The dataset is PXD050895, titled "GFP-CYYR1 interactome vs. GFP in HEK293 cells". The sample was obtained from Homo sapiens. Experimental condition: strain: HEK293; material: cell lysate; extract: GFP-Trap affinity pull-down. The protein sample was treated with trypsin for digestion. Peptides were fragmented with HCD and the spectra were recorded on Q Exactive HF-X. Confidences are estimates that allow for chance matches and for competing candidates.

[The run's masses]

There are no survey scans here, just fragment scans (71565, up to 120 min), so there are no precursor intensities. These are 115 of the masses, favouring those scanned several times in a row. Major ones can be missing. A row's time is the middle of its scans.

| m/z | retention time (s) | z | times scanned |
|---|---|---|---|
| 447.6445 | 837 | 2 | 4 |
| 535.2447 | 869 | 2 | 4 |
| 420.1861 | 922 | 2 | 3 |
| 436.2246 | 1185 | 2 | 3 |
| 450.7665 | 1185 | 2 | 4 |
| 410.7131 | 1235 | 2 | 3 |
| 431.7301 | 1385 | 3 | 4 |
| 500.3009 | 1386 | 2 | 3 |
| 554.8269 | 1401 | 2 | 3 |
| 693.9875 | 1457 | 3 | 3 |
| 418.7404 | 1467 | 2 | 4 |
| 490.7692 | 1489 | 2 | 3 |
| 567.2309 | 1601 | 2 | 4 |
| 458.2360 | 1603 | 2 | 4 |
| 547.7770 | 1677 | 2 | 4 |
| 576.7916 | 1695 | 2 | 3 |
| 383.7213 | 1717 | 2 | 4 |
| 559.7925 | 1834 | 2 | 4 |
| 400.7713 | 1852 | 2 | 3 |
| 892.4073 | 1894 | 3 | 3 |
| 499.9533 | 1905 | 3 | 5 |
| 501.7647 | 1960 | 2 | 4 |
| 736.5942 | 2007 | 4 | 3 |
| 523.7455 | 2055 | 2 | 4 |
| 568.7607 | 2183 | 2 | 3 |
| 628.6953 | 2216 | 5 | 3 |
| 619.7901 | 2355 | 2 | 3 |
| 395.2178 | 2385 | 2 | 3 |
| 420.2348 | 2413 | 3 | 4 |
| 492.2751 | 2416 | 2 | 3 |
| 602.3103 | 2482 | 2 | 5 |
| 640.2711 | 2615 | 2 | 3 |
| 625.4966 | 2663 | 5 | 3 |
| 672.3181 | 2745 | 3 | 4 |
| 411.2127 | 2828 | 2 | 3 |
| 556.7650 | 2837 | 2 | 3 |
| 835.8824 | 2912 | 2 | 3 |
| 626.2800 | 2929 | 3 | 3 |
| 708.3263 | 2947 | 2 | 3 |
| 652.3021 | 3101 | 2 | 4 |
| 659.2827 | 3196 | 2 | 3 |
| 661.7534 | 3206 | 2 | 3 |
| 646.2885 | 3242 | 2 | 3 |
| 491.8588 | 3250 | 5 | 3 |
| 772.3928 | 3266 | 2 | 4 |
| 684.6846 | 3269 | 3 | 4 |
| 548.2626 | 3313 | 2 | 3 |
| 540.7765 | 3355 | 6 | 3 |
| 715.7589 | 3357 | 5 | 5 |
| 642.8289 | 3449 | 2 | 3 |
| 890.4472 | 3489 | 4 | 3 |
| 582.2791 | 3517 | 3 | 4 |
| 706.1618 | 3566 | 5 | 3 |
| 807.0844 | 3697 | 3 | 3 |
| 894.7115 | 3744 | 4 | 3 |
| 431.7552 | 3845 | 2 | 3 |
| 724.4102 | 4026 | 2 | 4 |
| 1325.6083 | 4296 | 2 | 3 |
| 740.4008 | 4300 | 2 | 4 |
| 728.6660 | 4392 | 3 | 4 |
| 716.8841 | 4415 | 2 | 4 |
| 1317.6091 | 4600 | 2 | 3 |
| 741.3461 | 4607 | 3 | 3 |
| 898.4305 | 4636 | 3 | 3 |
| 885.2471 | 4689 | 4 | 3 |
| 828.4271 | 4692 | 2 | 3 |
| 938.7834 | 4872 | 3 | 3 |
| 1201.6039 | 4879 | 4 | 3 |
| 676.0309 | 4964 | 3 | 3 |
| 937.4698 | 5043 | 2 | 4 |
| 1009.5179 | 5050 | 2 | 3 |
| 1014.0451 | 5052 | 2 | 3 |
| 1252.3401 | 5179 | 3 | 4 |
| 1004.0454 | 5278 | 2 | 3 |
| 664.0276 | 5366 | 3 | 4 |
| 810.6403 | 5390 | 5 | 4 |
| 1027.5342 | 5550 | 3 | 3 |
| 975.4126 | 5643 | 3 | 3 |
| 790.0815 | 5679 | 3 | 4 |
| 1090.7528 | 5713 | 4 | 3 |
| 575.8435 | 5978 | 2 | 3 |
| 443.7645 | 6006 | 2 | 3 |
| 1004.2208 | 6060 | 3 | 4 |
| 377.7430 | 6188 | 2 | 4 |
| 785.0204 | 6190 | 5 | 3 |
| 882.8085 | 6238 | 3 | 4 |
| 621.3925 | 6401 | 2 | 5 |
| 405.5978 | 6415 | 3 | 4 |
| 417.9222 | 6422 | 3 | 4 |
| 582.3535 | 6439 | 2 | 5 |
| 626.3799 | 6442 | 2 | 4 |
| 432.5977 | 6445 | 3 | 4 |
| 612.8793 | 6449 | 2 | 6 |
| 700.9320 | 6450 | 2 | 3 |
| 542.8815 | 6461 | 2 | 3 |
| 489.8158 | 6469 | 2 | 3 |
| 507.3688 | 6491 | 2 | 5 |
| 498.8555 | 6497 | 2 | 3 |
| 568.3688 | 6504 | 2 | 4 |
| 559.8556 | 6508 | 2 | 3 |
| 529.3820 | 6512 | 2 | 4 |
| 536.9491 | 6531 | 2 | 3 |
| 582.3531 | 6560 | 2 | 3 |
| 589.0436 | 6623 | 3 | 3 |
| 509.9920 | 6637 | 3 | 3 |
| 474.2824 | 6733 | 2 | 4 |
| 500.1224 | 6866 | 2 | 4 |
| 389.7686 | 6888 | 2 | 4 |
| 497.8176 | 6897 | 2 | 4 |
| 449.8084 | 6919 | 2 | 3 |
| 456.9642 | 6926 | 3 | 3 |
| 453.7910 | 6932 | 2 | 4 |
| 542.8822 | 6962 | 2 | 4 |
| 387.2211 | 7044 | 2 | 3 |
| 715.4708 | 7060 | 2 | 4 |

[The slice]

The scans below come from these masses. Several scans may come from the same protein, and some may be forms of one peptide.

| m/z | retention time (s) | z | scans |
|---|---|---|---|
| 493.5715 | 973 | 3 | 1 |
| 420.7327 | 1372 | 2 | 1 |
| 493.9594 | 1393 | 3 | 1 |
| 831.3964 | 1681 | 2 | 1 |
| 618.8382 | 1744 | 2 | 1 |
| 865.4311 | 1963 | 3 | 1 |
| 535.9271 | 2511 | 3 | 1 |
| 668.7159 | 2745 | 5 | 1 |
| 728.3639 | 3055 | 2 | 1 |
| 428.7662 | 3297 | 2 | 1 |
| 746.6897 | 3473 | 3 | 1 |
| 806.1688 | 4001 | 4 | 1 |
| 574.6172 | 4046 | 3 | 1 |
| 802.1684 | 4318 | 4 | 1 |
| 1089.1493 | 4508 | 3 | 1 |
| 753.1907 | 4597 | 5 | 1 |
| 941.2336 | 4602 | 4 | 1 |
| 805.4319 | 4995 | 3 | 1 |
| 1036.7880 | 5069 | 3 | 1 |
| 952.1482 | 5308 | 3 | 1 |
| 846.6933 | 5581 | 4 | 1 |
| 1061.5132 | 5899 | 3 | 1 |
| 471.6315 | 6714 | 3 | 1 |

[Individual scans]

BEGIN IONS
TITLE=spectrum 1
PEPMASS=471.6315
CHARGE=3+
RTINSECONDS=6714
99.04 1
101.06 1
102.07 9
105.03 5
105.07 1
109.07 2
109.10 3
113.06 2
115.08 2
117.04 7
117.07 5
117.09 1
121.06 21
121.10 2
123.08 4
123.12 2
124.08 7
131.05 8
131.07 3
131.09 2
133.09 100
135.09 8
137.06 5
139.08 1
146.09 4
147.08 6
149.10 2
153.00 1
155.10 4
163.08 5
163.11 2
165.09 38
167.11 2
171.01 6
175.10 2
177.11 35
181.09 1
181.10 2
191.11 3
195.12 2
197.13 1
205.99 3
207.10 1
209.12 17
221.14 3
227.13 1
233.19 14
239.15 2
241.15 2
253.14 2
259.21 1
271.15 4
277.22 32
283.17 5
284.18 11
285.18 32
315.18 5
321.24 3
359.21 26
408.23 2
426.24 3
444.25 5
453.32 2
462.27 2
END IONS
Labelled peaks: no ion series assigned
Possible peptides: no confident match

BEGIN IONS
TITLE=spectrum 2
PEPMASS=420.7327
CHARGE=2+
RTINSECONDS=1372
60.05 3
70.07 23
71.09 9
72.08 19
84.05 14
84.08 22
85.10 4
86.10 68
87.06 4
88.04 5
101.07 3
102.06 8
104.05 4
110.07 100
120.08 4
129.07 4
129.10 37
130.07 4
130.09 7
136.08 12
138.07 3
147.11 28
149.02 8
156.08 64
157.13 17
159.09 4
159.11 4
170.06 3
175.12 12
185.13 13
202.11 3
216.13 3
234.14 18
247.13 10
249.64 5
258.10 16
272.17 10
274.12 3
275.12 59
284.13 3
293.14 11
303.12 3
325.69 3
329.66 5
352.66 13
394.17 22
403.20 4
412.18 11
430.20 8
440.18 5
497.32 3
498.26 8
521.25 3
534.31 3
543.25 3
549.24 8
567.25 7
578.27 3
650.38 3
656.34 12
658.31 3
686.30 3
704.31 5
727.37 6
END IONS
Labelled peaks: 175.12 y1, 272.17 y2, 498.26 y4, 249.64 y4++, 656.34 y6, 727.37 y7, 185.13 b2, 157.13 a2, 60.05 S immonium, 70.07 P immonium, 84.05 E-H2O immonium, 86.10 L/I immonium, 102.06 E immonium
Possible peptides:
1. IASAPEPR (very high)
Source protein: Coiled-coil and C2 domain-containing protein 1A (CC2D1A, Q6P1N0)

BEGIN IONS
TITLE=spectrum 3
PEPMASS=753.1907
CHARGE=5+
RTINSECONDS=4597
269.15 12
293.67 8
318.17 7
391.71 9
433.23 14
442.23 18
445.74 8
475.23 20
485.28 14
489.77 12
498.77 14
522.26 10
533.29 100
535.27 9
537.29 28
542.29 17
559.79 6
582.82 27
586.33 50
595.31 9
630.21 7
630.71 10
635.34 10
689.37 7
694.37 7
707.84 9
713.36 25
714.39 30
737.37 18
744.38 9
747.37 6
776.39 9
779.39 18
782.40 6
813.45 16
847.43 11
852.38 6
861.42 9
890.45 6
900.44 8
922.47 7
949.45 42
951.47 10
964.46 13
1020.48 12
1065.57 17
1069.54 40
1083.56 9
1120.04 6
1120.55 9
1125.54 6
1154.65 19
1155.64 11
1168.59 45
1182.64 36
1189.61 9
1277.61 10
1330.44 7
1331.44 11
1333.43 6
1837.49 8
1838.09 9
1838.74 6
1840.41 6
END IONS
Labelled peaks: 537.29 y4, 269.15 y4++, 737.37 y6, 852.38 y7, 949.45 y8, 475.23 y8++, 1020.48 y9, 1277.61 y12, 707.84 y13++, 964.46 y18++, 1069.54 y20++, 713.36 y20+++, 1120.04 y21++, 1168.59 y22++, 779.39 y22+++, 522.26 b4, 635.34 b5, 318.17 b5++, 782.40 b6, 391.71 b6++, 442.23 b7++, 498.77 b8++, 1083.56 b9, 542.29 b9++, 1182.64 b10, 433.23 b7-H2O++, 489.77 b8-H2O++, 1065.57 b9-H2O, 533.29 b9-H2O++, 582.82 b10-H2O++, 1154.65 a10, 1120.55 y21++ iso1
Possible peptides:
1. MRPHIFTLSVPFPTPLEAEIAHGSLAPDAEPHQR (very high)
Source protein: EKC/KEOPS complex subunit LAGE3 (LAGE3, Q14657)

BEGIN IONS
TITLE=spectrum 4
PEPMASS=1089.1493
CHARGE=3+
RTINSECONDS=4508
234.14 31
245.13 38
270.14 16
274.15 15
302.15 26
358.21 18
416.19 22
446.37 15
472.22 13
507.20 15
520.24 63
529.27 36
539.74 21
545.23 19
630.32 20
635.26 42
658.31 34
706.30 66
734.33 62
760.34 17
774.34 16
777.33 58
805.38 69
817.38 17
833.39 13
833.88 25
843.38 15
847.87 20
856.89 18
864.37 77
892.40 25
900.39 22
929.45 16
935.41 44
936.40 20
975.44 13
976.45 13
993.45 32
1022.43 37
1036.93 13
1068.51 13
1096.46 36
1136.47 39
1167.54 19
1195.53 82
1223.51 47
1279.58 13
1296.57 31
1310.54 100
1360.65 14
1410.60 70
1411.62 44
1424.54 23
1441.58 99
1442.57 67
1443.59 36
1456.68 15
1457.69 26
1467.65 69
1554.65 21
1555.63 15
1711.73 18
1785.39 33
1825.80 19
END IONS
Labelled peaks: 234.14 y2, 520.24 y5, 635.26 y6, 706.30 y7, 777.33 y8, 864.37 y9, 935.41 y10, 1022.43 y11, 1136.47 y12, 1223.51 y13, 1310.54 y14, 1441.58 y15, 1554.65 y16, 416.19 b4, 545.23 b5, 658.31 b6, 805.38 b7, 892.40 b8, 993.45 b9, 1096.46 b10, 1195.53 b11, 1296.57 b12, 1467.65 b14, 734.33 b14++, 1424.54 y15-NH3, 975.44 b9-H2O, 976.45 b9-NH3, 539.74 b10-H2O++, 1279.58 b12-NH3, 774.34 b15-NH3++, 847.87 b16-NH3++, 630.32 a6, 1167.54 a11, 245.13 PF internal, 302.15 GPF internal, 358.21 PFI internal
Possible peptides:
1. RGSDELFSTCVTNGPFIMSSNSASAAN(deam)GNDSK (very high)
Source protein: Polypyrimidine tract-binding protein 1 (PTBP1, P26599)

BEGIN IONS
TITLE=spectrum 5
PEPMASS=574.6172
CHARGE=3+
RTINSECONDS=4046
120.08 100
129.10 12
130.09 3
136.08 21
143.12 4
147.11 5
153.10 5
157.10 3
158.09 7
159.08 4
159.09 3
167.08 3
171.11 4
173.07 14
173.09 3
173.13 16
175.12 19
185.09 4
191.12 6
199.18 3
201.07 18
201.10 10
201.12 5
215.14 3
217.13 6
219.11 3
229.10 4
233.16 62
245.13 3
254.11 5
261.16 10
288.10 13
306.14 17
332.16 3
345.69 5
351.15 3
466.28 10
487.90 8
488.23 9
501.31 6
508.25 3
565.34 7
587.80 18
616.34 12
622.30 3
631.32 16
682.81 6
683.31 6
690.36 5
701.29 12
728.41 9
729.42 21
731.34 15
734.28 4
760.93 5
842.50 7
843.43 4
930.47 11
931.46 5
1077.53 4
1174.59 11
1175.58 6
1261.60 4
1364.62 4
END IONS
Labelled peaks: 175.12 y1, 466.28 y3, 565.34 y4, 728.41 y5, 843.43 y6, 930.47 y7, 1077.53 y8, 1174.59 y9, 587.80 y9++, 1261.60 y10, 631.32 y10++, 1364.62 y11, 682.81 y11++, 731.34 y12++, 487.90 y12+++, 261.16 b2, 158.09 y1-NH3, 622.30 y10-H2O++, 233.16 a2, 157.10 SP-CO internal, 167.08 SP-H2O internal, 173.07 PC-CO internal, 185.09 SP internal, 201.07 PC internal, 217.13 PF-CO internal, 245.13 PF internal, 288.10 PCS internal, 332.16 SPF internal, 120.08 F immonium, 136.08 Y immonium, 488.23 y12+++ iso1, 683.31 y11++ iso1
Possible peptides:
1. FIPCSPFSDYVYKR (very high)
Source protein: Dihydropyrimidinase-related protein 3 (DPYSL3, Q14195)

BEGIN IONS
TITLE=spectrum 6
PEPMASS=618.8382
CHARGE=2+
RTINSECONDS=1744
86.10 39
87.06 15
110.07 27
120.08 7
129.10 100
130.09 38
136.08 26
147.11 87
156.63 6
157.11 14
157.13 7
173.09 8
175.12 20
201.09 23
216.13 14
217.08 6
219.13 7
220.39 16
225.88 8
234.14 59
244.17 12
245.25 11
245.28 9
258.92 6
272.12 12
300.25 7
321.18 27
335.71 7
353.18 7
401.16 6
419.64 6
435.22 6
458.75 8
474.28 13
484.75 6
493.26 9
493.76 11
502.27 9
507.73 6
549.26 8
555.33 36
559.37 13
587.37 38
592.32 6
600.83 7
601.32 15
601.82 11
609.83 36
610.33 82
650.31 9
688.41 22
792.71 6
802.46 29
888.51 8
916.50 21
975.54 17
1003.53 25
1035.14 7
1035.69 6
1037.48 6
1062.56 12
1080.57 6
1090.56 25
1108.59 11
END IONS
Labelled peaks: 147.11 y1, 234.14 y2, 321.18 y3, 435.22 y4, 549.26 y5, 650.31 y6, 1080.57 y10, 474.28 b4, 587.37 b5, 688.41 b6, 802.46 b7, 916.50 b8, 458.75 b8++, 1003.53 b9, 502.27 b9++, 1090.56 b10, 129.10 y1-H2O, 130.09 y1-NH3, 216.13 y2-H2O, 1062.56 y10-H2O, 335.71 b6-H2O++, 493.26 b9-H2O++, 493.76 b9-NH3++, 559.37 a5, 888.51 a8, 975.54 a9, 609.83 precursor-H2O++, 610.33 precursor-NH3++, 86.10 L/I immonium, 87.06 N immonium, 120.08 F immonium
Possible peptides:
1. RLGFITNNSSK (very high)
Source protein: Glycerol-3-phosphate phosphatase (PGP, A6NDG6)

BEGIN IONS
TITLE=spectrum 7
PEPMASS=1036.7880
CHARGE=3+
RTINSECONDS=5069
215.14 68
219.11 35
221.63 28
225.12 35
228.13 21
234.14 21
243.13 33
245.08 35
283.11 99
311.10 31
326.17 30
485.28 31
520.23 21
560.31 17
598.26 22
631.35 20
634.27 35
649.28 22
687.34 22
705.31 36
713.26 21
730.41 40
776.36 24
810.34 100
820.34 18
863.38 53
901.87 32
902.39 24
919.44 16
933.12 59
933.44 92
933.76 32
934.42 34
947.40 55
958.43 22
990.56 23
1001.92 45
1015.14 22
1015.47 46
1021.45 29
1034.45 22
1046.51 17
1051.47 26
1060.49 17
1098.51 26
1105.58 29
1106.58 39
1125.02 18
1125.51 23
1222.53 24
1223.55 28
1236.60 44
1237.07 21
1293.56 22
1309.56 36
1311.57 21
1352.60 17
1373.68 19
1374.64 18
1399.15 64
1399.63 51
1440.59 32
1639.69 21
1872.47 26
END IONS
Labelled peaks: 234.14 y2, 520.23 y5, 634.27 y6, 705.31 y7, 776.36 y8, 863.38 y9, 934.42 y10, 1021.45 y11, 1222.53 y13, 1309.56 y14, 1440.59 y15, 649.28 b6, 1311.57 b13, 1293.56 b13-H2O
Possible peptides:
1. GSDELFSTCVTNGPFIMSSNSASAANGNDSK (high)
Source protein: Polypyrimidine tract-binding protein 1 (PTBP1, P26599)

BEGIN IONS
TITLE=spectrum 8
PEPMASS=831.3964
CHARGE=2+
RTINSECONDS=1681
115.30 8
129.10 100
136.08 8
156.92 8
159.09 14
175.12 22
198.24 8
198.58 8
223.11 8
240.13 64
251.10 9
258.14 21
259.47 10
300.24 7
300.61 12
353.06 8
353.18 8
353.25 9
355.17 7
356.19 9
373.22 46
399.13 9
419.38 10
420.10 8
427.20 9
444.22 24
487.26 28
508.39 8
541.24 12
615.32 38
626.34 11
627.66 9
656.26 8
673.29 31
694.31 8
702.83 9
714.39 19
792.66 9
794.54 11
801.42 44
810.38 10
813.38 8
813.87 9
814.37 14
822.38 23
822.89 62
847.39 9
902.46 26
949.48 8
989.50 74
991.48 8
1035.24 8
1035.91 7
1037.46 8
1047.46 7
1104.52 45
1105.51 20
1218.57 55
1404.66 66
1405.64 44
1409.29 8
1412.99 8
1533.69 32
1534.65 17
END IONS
Labelled peaks: 175.12 y1, 373.22 y3, 487.26 y4, 615.32 y5, 714.39 y6, 801.42 y7, 902.46 y8, 989.50 y9, 1104.52 y10, 1218.57 y11, 1404.66 y12, 702.83 y12++, 1533.69 y13, 258.14 b2, 444.22 b3, 673.29 b5, 1047.46 b9, 356.19 y3-NH3, 694.31 y12-NH3++, 240.13 b2-H2O, 427.20 b3-NH3, 541.24 b4-NH3, 656.26 b5-NH3, 822.38 precursor-H2O++, 822.89 precursor-NH3++, 159.09 W immonium
Possible peptides:
1. KEWNDSTSVQNPTR (very high)
Source protein: Deoxynucleoside triphosphate triphosphohydrolase SAMHD1 (SAMHD1, Q9Y3Z3)

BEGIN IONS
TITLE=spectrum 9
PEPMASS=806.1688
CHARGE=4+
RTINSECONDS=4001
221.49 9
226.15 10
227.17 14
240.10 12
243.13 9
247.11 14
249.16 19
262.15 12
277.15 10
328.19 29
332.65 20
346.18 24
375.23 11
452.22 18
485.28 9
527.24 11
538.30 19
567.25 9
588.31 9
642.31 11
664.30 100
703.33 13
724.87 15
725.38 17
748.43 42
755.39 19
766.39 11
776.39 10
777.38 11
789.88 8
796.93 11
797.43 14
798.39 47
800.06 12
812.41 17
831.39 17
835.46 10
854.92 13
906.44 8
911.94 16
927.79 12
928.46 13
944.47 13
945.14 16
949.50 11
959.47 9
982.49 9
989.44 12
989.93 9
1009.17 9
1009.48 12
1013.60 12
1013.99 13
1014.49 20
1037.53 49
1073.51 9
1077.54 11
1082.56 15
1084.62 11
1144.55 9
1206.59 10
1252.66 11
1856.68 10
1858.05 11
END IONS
Labelled peaks: 262.15 y2, 375.23 y3, 538.30 y4, 748.43 y6, 835.46 y7, 949.50 y8, 1077.54 y9, 1206.59 y10, 724.87 y13++, 798.39 y14++, 854.92 y15++, 911.94 y16++, 1013.99 y18++, 927.79 y25+++, 328.19 b3, 1082.56 b10, 1252.66 b12, 944.47 b18++, 766.39 y14-CH4SO++, 789.88 y14-NH3++, 1014.49 y18++ iso1
Possible peptides:
1. VVELPKTEEGLGFNIM(ox)GGKEQNSPIYISR (very high)
Source protein: Protein lin-7 homolog C (LIN7C, Q9NUP9)

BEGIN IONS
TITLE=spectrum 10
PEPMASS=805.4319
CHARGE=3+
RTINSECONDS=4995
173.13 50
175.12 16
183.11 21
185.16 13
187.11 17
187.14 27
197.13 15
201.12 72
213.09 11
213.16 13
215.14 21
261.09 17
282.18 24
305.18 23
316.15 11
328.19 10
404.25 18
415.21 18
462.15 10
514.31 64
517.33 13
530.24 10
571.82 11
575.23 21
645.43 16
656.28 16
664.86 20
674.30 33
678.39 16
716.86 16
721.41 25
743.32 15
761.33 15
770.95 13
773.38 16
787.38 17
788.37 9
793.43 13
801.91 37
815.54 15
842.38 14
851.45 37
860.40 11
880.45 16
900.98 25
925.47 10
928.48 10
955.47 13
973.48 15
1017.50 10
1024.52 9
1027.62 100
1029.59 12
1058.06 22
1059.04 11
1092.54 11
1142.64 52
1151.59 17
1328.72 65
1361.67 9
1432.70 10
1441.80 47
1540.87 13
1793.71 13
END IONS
Labelled peaks: 305.18 y3, 404.25 y4, 517.33 y5, 645.43 y6, 815.54 y8, 1027.62 y10, 514.31 y10++, 1142.64 y11, 571.82 y11++, 1328.72 y12, 664.86 y12++, 1441.80 y13, 721.41 y13++, 1540.87 y14, 770.95 y14++, 1058.06 y20++, 201.12 b2, 761.33 b8, 973.48 b10, 183.11 b2-H2O, 282.18 b3-H2O, 743.32 b8-H2O, 955.47 b10-H2O, 173.13 a2, 185.16 LV-CO internal, 187.11 SV internal, 213.09 DP internal, 213.16 LV internal, 316.15 SDL internal, 328.19 DLV internal
Possible peptides:
1. ISVGSDSDLVIWDPDAVKIVSAK (very high)
Source protein: Dihydropyrimidinase-related protein 3 (DPYSL3, Q14195)

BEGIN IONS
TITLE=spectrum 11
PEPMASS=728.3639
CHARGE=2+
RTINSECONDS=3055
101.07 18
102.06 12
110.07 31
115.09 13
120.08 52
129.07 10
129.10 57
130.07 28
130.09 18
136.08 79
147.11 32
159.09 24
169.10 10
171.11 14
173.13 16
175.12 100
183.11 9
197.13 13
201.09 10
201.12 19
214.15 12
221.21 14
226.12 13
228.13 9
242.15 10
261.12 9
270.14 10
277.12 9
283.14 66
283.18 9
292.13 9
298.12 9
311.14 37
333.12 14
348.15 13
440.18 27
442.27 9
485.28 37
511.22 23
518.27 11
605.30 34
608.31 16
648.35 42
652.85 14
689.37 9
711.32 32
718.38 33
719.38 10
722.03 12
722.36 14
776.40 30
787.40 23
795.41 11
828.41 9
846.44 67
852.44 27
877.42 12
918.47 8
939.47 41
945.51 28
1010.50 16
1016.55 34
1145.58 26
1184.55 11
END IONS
Labelled peaks: 175.12 y1, 518.27 y4, 605.30 y5, 718.38 y6, 846.44 y7, 945.51 y8, 1016.55 y9, 1145.58 y10, 311.14 b2, 440.18 b3, 511.22 b4, 283.14 a2, 171.11 AV internal, 173.13 LS-CO internal, 183.11 LS-H2O internal, 201.09 EA internal, 201.12 LS internal, 214.15 QL-CO internal, 228.13 VQ internal, 242.15 QL internal, 277.12 FE internal, 348.15 FEA internal, 101.07 Q immonium, 102.06 E immonium, 120.08 F immonium, 136.08 Y immonium
Possible peptides:
1. YFEAVQLSSQQR (very high)
Source protein: E3 ubiquitin-protein ligase UBR1 (UBR1, Q8IWV7)

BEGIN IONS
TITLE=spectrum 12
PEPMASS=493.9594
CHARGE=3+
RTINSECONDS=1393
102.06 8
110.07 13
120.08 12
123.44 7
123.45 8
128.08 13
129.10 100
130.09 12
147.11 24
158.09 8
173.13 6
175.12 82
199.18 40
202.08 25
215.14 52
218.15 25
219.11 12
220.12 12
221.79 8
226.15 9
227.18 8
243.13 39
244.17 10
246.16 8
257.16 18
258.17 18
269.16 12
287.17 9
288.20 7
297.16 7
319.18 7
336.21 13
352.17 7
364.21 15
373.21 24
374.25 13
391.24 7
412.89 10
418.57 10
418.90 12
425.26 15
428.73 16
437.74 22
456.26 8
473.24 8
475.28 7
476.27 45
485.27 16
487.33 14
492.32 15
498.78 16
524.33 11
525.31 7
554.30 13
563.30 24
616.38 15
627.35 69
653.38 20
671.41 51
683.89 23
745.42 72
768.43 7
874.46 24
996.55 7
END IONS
Labelled peaks: 175.12 y1, 288.20 y2, 425.26 y3, 524.33 y4, 653.38 y5, 391.24 y6++, 996.55 y9, 498.78 y9++, 563.30 y10++, 627.35 y11++, 418.57 y11+++, 683.89 y12++, 456.26 y12+++, 227.18 b2, 158.09 y1-NH3, 554.30 y10-H2O++, 199.18 a2, 257.16 GAK internal, 102.06 E immonium, 110.07 H immonium, 418.90 y11+++ iso1
Possible peptides:
1. LLKESGAKEVHIR (very high)
Source protein: Amidophosphoribosyltransferase (PPAT, Q06203)

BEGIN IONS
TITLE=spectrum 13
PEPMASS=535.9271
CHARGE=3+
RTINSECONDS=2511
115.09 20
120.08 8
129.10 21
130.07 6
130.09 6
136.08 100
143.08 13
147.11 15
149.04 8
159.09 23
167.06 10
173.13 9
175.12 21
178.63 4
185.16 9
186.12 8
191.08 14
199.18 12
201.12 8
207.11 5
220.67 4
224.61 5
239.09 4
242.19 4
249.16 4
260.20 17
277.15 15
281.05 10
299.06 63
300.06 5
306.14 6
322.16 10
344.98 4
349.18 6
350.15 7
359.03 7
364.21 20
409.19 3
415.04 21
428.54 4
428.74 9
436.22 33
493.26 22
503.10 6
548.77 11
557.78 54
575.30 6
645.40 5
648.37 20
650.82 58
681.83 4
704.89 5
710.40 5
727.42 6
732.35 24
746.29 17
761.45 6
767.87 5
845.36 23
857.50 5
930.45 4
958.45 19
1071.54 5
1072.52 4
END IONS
Labelled peaks: 175.12 y1, 727.42 y6, 364.21 y6++, 428.74 y7++, 493.26 y8++, 557.78 y9++, 650.82 y10++, 732.35 y11++, 767.87 y12++, 143.08 b2, 306.14 b3, 710.40 y6-NH3, 548.77 y9-H2O++, 115.09 a2, 322.16 YW-CO internal, 350.15 YW internal, 136.08 Y immonium, 159.09 W immonium
Possible peptides:
1. AAYWEEEPAEVRR (very high)
Source protein: SEC23-interacting protein (SEC23IP, Q9Y6Y8)
Probable second peptide in the scan: SEREDEVLLVSSSR, 3+, precursor 535.94. Ions: 349.18 y3, 436.22 y4, 648.37 y6, 746.29 b6, 761.45 y7, 845.36 b7, 958.45 b8

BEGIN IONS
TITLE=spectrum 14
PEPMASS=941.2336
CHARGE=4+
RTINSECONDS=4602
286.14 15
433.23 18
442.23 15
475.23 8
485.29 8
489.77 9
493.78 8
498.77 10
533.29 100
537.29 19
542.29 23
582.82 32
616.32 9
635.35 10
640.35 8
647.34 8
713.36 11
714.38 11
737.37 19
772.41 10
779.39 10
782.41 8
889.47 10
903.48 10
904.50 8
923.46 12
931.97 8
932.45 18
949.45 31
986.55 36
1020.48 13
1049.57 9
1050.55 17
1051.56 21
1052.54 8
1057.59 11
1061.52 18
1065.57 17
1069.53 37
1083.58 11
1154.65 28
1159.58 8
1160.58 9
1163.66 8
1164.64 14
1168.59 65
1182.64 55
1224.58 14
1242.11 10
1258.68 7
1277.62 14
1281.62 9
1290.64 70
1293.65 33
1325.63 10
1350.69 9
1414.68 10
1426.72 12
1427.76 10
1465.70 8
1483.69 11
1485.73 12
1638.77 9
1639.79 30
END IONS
The same neutral mass as scan 3, in a different charge state and at about the same time. The peaks in common include that scan's y8, y8++, y9, y12, y20++, y20+++, y22++ and y22+++.
Labelled peaks: 537.29 y4, 737.37 y6, 949.45 y8, 475.23 y8++, 1020.48 y9, 1277.62 y12, 1414.68 y13, 1485.73 y14, 1069.53 y20++, 713.36 y20+++, 1168.59 y22++, 779.39 y22+++, 1242.11 y23++, 1290.64 y24++, 635.35 b5, 782.41 b6, 442.23 b7++, 498.77 b8++, 1083.58 b9, 542.29 b9++, 1182.64 b10, 640.35 b11++, 1159.58 y22-H2O++, 1281.62 y24-H2O++, 433.23 b7-H2O++, 489.77 b8-H2O++, 1065.57 b9-H2O, 533.29 b9-H2O++, 1164.64 b10-H2O, 582.82 b10-H2O++, 1154.65 a10
Possible peptides:
1. MRPHIFTLSVPFPTPLEAEIAHGSLAPDAEPHQR (high)
Source protein: EKC/KEOPS complex subunit LAGE3 (LAGE3, Q14657)

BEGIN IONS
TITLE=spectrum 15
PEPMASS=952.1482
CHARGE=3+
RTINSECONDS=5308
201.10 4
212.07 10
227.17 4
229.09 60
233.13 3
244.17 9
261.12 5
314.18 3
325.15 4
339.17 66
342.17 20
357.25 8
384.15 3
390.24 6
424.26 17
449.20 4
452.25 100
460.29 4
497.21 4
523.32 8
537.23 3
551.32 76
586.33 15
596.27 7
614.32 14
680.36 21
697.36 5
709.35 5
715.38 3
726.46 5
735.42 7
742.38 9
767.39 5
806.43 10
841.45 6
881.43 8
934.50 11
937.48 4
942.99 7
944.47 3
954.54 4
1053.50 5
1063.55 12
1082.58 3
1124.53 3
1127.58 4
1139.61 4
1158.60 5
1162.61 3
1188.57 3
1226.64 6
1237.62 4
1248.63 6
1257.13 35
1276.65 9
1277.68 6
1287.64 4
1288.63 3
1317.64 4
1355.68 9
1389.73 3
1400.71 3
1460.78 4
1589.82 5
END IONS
Labelled peaks: 460.29 y4, 735.42 y6, 934.50 y8, 1063.55 y9, 1162.61 y10, 1276.65 y11, 1389.73 y12, 1460.78 y13, 1589.82 y14, 1257.13 y22++, 229.09 b2, 342.17 b3, 1248.63 b22++, 212.07 b2-NH3, 325.15 b3-NH3, 201.10 a2, 314.18 a3, 537.23 PYFE internal
Possible peptides:
1. NNIPYFETSAKEAINVEQAFQTIAR (very high)
Source protein: Ras-related protein Rab-7a (RAB7A, P51149)

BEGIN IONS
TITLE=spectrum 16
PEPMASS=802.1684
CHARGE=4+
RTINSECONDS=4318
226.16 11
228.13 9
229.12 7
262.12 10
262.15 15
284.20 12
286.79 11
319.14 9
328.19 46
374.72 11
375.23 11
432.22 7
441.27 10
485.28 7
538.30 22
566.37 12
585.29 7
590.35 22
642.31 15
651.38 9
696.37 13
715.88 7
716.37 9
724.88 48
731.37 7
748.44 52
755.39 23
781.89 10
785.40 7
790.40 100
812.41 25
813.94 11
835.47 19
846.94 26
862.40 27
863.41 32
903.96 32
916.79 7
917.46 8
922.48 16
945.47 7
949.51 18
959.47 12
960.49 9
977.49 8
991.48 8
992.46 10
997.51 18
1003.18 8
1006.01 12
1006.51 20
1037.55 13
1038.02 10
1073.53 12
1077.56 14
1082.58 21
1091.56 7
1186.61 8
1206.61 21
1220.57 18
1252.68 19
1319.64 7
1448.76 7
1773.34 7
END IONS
Relative to scan 9, the neutral mass is about 16.00 Da lighter. The peaks in common include that scan's y3, y4, y6, y7, y8, y9, y10 and y13++. Moved by the same mass, divided by the ion's charge: scan 9's y14++ to 790.40, y15++ to 846.94, y16++ to 903.96, y25+++ to 922.48.
Labelled peaks: 262.15 y2, 375.23 y3, 538.30 y4, 651.38 y5, 748.44 y6, 374.72 y6++, 835.47 y7, 949.51 y8, 1077.56 y9, 1206.61 y10, 696.37 y12++, 1448.76 y13, 724.88 y13++, 790.40 y14++, 846.94 y15++, 903.96 y16++, 977.49 y17++, 1006.01 y18++, 922.48 y25+++, 1003.18 y27+++, 328.19 b3, 441.27 b4, 1082.58 b10, 1252.68 b12, 813.94 b15++, 715.88 y13-H2O++, 716.37 y13-NH3++, 781.89 y14-NH3++, 997.51 y18-NH3++, 226.16 PK internal, 228.13 NI internal, 229.12 VE internal, 262.12 FN internal, 319.14 GFN internal, 432.22 LGFN internal, 585.29 PKTEE internal, 642.31 PKTEEG internal, 1006.51 y18++ iso1
Possible peptides:
1. VVELPKTEEGLGFNIMGGKEQNSPIYISR (very high)
Source protein: Protein lin-7 homolog C (LIN7C, Q9NUP9)

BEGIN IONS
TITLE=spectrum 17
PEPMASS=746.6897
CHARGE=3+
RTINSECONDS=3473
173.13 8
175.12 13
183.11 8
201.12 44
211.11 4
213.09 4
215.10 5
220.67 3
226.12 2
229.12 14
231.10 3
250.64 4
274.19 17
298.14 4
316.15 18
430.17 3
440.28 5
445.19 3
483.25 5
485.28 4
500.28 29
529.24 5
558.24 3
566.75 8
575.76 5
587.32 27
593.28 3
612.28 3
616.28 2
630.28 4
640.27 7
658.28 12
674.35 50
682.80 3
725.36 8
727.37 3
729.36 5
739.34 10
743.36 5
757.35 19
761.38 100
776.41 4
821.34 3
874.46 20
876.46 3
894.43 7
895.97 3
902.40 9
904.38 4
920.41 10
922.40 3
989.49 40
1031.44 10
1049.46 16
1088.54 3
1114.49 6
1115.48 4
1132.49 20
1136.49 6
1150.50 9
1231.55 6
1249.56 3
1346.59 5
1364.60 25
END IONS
Labelled peaks: 175.12 y1, 274.19 y2, 500.28 y4, 250.64 y4++, 587.32 y5, 674.35 y6, 761.38 y7, 874.46 y8, 989.49 y9, 229.12 b2, 658.28 b5, 757.35 b6, 920.41 b7, 1049.46 b8, 1150.50 b9, 575.76 b9++, 1364.60 b11, 682.80 b11++, 739.34 b12++, 483.25 y4-NH3, 743.36 y7-H2O, 211.11 b2-H2O, 640.27 b5-H2O, 902.40 b7-H2O, 1031.44 b8-H2O, 1132.49 b9-H2O, 566.75 b9-H2O++, 1231.55 b10-H2O, 616.28 b10-H2O++, 1346.59 b11-H2O, 201.12 a2, 630.28 a5, 729.36 a6, 213.09 ET-H2O internal, 215.10 VD internal, 231.10 ET internal, 298.14 TVD-H2O internal, 316.15 TVD internal, 430.17 YEH internal, 445.19 ETVD internal, 529.24 VYEH internal
Possible peptides:
1. EVYEHVYETVDISSSPEVR (very high)
Source protein: Protein lin-7 homolog C (LIN7C, Q9NUP9)

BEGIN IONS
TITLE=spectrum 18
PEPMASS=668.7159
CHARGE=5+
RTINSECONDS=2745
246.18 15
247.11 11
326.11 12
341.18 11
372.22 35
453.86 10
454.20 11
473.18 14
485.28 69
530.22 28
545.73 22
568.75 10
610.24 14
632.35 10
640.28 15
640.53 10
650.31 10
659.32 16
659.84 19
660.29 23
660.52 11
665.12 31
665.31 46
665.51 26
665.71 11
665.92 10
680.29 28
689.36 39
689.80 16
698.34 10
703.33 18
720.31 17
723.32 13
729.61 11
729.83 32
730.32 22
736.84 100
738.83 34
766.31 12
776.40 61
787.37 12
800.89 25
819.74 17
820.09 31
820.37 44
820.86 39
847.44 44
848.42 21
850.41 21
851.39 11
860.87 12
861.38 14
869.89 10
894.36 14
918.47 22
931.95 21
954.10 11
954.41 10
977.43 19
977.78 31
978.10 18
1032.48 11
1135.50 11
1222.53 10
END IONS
Labelled peaks: 246.18 y2, 698.34 y6, 736.84 y12++, 800.89 y13++, 850.41 y14++, 931.95 y15++, 530.22 b4, 545.73 b9++, 738.83 b12++, 820.37 b13++, 869.89 b14++, 977.43 b24+++, 680.29 b11-H2O++, 729.83 b12-H2O++, 730.32 b12-NH3++, 861.38 b14-NH3++, 665.12 precursor-NH3^5
Possible peptides:
1. REEDGHTHQWTVYVKPYRNEDMSAYVK selected as M+1 (high)
Source protein: YEATS domain-containing protein 4 (YEATS4, O95619)

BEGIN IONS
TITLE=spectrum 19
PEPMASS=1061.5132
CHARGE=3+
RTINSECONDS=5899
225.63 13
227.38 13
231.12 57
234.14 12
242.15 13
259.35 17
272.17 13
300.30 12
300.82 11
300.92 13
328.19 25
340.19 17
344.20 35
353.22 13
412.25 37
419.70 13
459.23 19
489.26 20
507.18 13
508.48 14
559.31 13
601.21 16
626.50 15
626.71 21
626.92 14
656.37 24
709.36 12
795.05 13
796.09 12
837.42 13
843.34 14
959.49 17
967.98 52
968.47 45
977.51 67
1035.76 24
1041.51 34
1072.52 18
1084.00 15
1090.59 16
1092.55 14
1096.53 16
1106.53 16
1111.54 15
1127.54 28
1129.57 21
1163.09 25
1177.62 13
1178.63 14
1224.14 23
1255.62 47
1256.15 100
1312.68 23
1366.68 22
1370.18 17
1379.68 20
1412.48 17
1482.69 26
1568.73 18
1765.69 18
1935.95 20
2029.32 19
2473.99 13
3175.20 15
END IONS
Labelled peaks: 412.25 y4, 559.31 y5, 656.37 y6, 977.51 y9, 489.26 y9++, 1090.59 y10, 1177.62 y11, 1379.68 y13, 1482.69 y14, 967.98 y18++, 1041.51 y19++, 959.49 y9-H2O, 1096.53 y20-H2O++, 601.21 b6-NH3, 843.34 b8-NH3, 340.19 PLE internal, 459.23 LELC internal, 1178.63 y11 iso1
Possible peptides:
1. ASTDNEELLQFPLELCSDSLPSHPFPPAK (high)
Source protein: C2 domain-containing protein 5 (C2CD5, Q86YS7)

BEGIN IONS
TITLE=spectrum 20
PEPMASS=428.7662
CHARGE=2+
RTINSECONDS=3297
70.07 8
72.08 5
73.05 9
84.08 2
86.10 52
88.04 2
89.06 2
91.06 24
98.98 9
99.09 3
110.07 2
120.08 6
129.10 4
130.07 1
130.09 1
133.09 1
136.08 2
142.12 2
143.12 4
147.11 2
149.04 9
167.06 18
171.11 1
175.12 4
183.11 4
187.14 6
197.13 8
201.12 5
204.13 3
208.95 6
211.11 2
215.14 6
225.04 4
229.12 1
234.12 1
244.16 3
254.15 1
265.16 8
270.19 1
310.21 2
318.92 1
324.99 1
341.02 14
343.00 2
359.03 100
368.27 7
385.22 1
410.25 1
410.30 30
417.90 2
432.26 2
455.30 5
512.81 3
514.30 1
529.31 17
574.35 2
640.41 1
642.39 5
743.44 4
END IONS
Labelled peaks: 175.12 y1, 432.26 y4, 529.31 y5, 265.16 y5++, 642.39 y6, 743.44 y7, 215.14 b2, 197.13 b2-H2O, 310.21 b3-H2O, 187.14 a2, 70.07 P immonium, 86.10 L/I immonium
Possible peptides:
1. ITLPSIGR (very high)
Source protein: SEC23-interacting protein (SEC23IP, Q9Y6Y8)

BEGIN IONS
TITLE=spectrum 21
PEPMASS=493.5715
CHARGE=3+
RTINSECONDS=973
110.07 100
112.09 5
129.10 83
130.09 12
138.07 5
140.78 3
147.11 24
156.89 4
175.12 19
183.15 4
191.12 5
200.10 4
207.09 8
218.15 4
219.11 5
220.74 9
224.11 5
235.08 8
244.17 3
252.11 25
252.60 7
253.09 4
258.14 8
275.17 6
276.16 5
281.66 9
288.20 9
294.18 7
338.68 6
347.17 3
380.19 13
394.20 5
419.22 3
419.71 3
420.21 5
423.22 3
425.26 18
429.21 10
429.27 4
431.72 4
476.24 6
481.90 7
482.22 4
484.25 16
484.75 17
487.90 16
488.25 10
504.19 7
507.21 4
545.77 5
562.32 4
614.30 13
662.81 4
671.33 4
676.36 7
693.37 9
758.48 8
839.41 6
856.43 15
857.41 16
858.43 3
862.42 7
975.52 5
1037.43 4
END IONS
Labelled peaks: 175.12 y1, 288.20 y2, 425.26 y3, 562.32 y4, 281.66 y4++, 676.36 y5, 338.68 y5++, 862.42 y7, 431.72 y7++, 975.52 y8, 545.77 y9++, 614.30 y10++, 671.33 y11++, 252.11 b2, 504.19 b4, 252.60 b4++, 394.20 y6-H2O++, 662.81 y11-NH3++, 235.08 b2-NH3, 224.11 a2, 487.90 precursor-NH3+++, 253.09 HD internal, 110.07 H immonium, 112.09 R-NH3 immonium
Possible peptides:
1. HNHDLGENHHLR (very high)
Source protein: Polypyrimidine tract-binding protein 1 (PTBP1, P26599) (or a close relative)

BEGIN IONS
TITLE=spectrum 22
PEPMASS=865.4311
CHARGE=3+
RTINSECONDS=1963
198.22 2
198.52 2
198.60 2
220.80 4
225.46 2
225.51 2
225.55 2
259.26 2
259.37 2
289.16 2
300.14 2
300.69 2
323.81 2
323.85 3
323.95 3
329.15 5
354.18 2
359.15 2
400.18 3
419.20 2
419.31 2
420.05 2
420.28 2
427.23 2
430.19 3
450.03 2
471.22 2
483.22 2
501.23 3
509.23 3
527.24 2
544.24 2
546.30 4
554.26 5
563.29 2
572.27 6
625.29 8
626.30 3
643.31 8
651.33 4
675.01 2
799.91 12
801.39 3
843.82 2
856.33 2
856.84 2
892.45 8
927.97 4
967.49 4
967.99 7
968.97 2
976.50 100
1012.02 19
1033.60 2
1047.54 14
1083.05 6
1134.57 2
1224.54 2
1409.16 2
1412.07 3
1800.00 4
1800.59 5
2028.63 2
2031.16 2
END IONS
Labelled peaks: 546.30 y6, 563.29 y12++, 799.91 y17++, 892.45 y20++, 927.97 y21++, 976.50 y22++, 1012.02 y23++, 1047.54 y24++, 1083.05 y25++, 329.15 b4, 430.19 b5, 501.23 b6, 572.27 b7, 643.31 b8, 967.49 b23++, 967.99 y22-NH3++, 483.22 b6-H2O, 554.26 b7-H2O, 625.29 b8-H2O, 354.18 PAGGA internal, 359.15 DTAA internal
Possible peptides:
1. GGVDTAAAPAGGAPPAHAPGPGRDAASAAR (high)
Source protein: EKC/KEOPS complex subunit LAGE3 (LAGE3, Q14657)

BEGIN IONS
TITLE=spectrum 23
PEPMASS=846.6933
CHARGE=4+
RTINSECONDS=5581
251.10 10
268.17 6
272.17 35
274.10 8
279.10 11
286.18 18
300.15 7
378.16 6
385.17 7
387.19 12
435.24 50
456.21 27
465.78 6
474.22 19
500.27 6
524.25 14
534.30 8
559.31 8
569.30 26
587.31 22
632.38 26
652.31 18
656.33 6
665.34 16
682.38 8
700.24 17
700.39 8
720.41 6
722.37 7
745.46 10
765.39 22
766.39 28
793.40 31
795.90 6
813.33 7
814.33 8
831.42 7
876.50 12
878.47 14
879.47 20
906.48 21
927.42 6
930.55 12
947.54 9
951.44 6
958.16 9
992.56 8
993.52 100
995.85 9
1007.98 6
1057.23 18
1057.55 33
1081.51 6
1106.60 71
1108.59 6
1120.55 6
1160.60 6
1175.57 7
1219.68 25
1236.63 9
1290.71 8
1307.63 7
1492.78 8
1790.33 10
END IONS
Labelled peaks: 720.41 y6, 930.55 y8, 465.78 y8++, 1160.60 y10, 1108.59 y19++, 995.85 y26+++, 1057.23 y28+++, 286.18 b3, 268.17 b3-H2O
Possible peptides:
1. TIALNGVEDVRTVLEHYALEDDPLAAFKQR (low)
Source protein: Mitochondrial import inner membrane translocase subunit TIM50 (TIMM50, Q3ZCQ8), if the peptide is right
Probable second peptide in the scan: SLSDALISLQMVYPR, 2+, precursor 846.95. Ions: 272.17 y2, 435.24 y3, 474.22 b5, 534.30 y4, 587.31 b6, 665.34 y5, 700.39 b7, 793.40 y6, 906.48 y7, 993.52 y8, 1106.60 y9, 1219.68 y10, 1492.78 y13

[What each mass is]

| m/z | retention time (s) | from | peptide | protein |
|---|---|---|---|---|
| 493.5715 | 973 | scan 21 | HNHDLGENHHLR | PTBP1 (or a close relative) |
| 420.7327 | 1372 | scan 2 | IASAPEPR | CC2D1A |
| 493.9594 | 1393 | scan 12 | LLKESGAKEVHIR | PPAT |
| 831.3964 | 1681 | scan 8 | KEWNDSTSVQNPTR | SAMHD1 |
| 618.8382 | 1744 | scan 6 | RLGFITNNSSK | PGP |
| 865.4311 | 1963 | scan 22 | GGVDTAAAPAGGAPPAHAPGPGRDAASAAR | LAGE3 |
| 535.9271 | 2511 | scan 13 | AAYWEEEPAEVRR | SEC23IP |
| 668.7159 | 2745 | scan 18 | REEDGHTHQWTVYVKPYRNEDMSAYVK selected as M+1 | YEATS4 |
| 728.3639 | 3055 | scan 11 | YFEAVQLSSQQR | UBR1 |
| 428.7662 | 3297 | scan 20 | ITLPSIGR | SEC23IP |
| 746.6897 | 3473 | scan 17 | EVYEHVYETVDISSSPEVR | LIN7C |
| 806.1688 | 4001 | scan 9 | VVELPKTEEGLGFNIM(ox)GGKEQNSPIYISR | LIN7C |
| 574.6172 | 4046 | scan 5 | FIPCSPFSDYVYKR | DPYSL3 |
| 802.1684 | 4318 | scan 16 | VVELPKTEEGLGFNIMGGKEQNSPIYISR | LIN7C |
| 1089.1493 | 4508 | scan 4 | RGSDELFSTCVTNGPFIMSSNSASAAN(deam)GNDSK | PTBP1 |
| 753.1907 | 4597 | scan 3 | MRPHIFTLSVPFPTPLEAEIAHGSLAPDAEPHQR | LAGE3 |
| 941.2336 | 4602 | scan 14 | MRPHIFTLSVPFPTPLEAEIAHGSLAPDAEPHQR | LAGE3 |
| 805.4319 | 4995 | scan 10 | ISVGSDSDLVIWDPDAVKIVSAK | DPYSL3 |
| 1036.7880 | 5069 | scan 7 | GSDELFSTCVTNGPFIMSSNSASAANGNDSK | PTBP1 |
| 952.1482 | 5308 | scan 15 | NNIPYFETSAKEAINVEQAFQTIAR | RAB7A |
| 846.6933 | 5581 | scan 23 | TIALNGVEDVRTVLEHYALEDDPLAAFKQR (uncertain) | TIMM50, if the peptide is right |
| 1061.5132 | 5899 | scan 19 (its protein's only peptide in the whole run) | ASTDNEELLQFPLELCSDSLPSHPFPPAK | C2CD5 (rests on one peptide) |
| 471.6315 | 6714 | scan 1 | no label | - |

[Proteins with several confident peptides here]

- Scans 3, 14 and 22: 2 peptides of EKC/KEOPS complex subunit LAGE3 (LAGE3, Q14657). These scans cover residues 25-54 and 58-91 of its 143 residues.
- Scans 4, 7 and 21: 3 peptides of Polypyrimidine tract-binding protein 1 (PTBP1, P26599). These scans cover residues 14-45 and 538-549 of its 557 residues. 1 of the peptides could also come from a close relative.
- Scans 5 and 10: 2 peptides of Dihydropyrimidinase-related protein 3 (DPYSL3, Q14195). These scans cover residues 401-423 and 468-481 of its 570 residues.
- Scans 9, 16 and 17: 2 peptides of Protein lin-7 homolog C (LIN7C, Q9NUP9). These scans cover residues 52-70 and 93-121 of its 197 residues.
- Scans 13 and 20: 2 peptides of SEC23-interacting protein (SEC23IP, Q9Y6Y8). These scans cover residues 330-342 and 520-527 of its 1000 residues.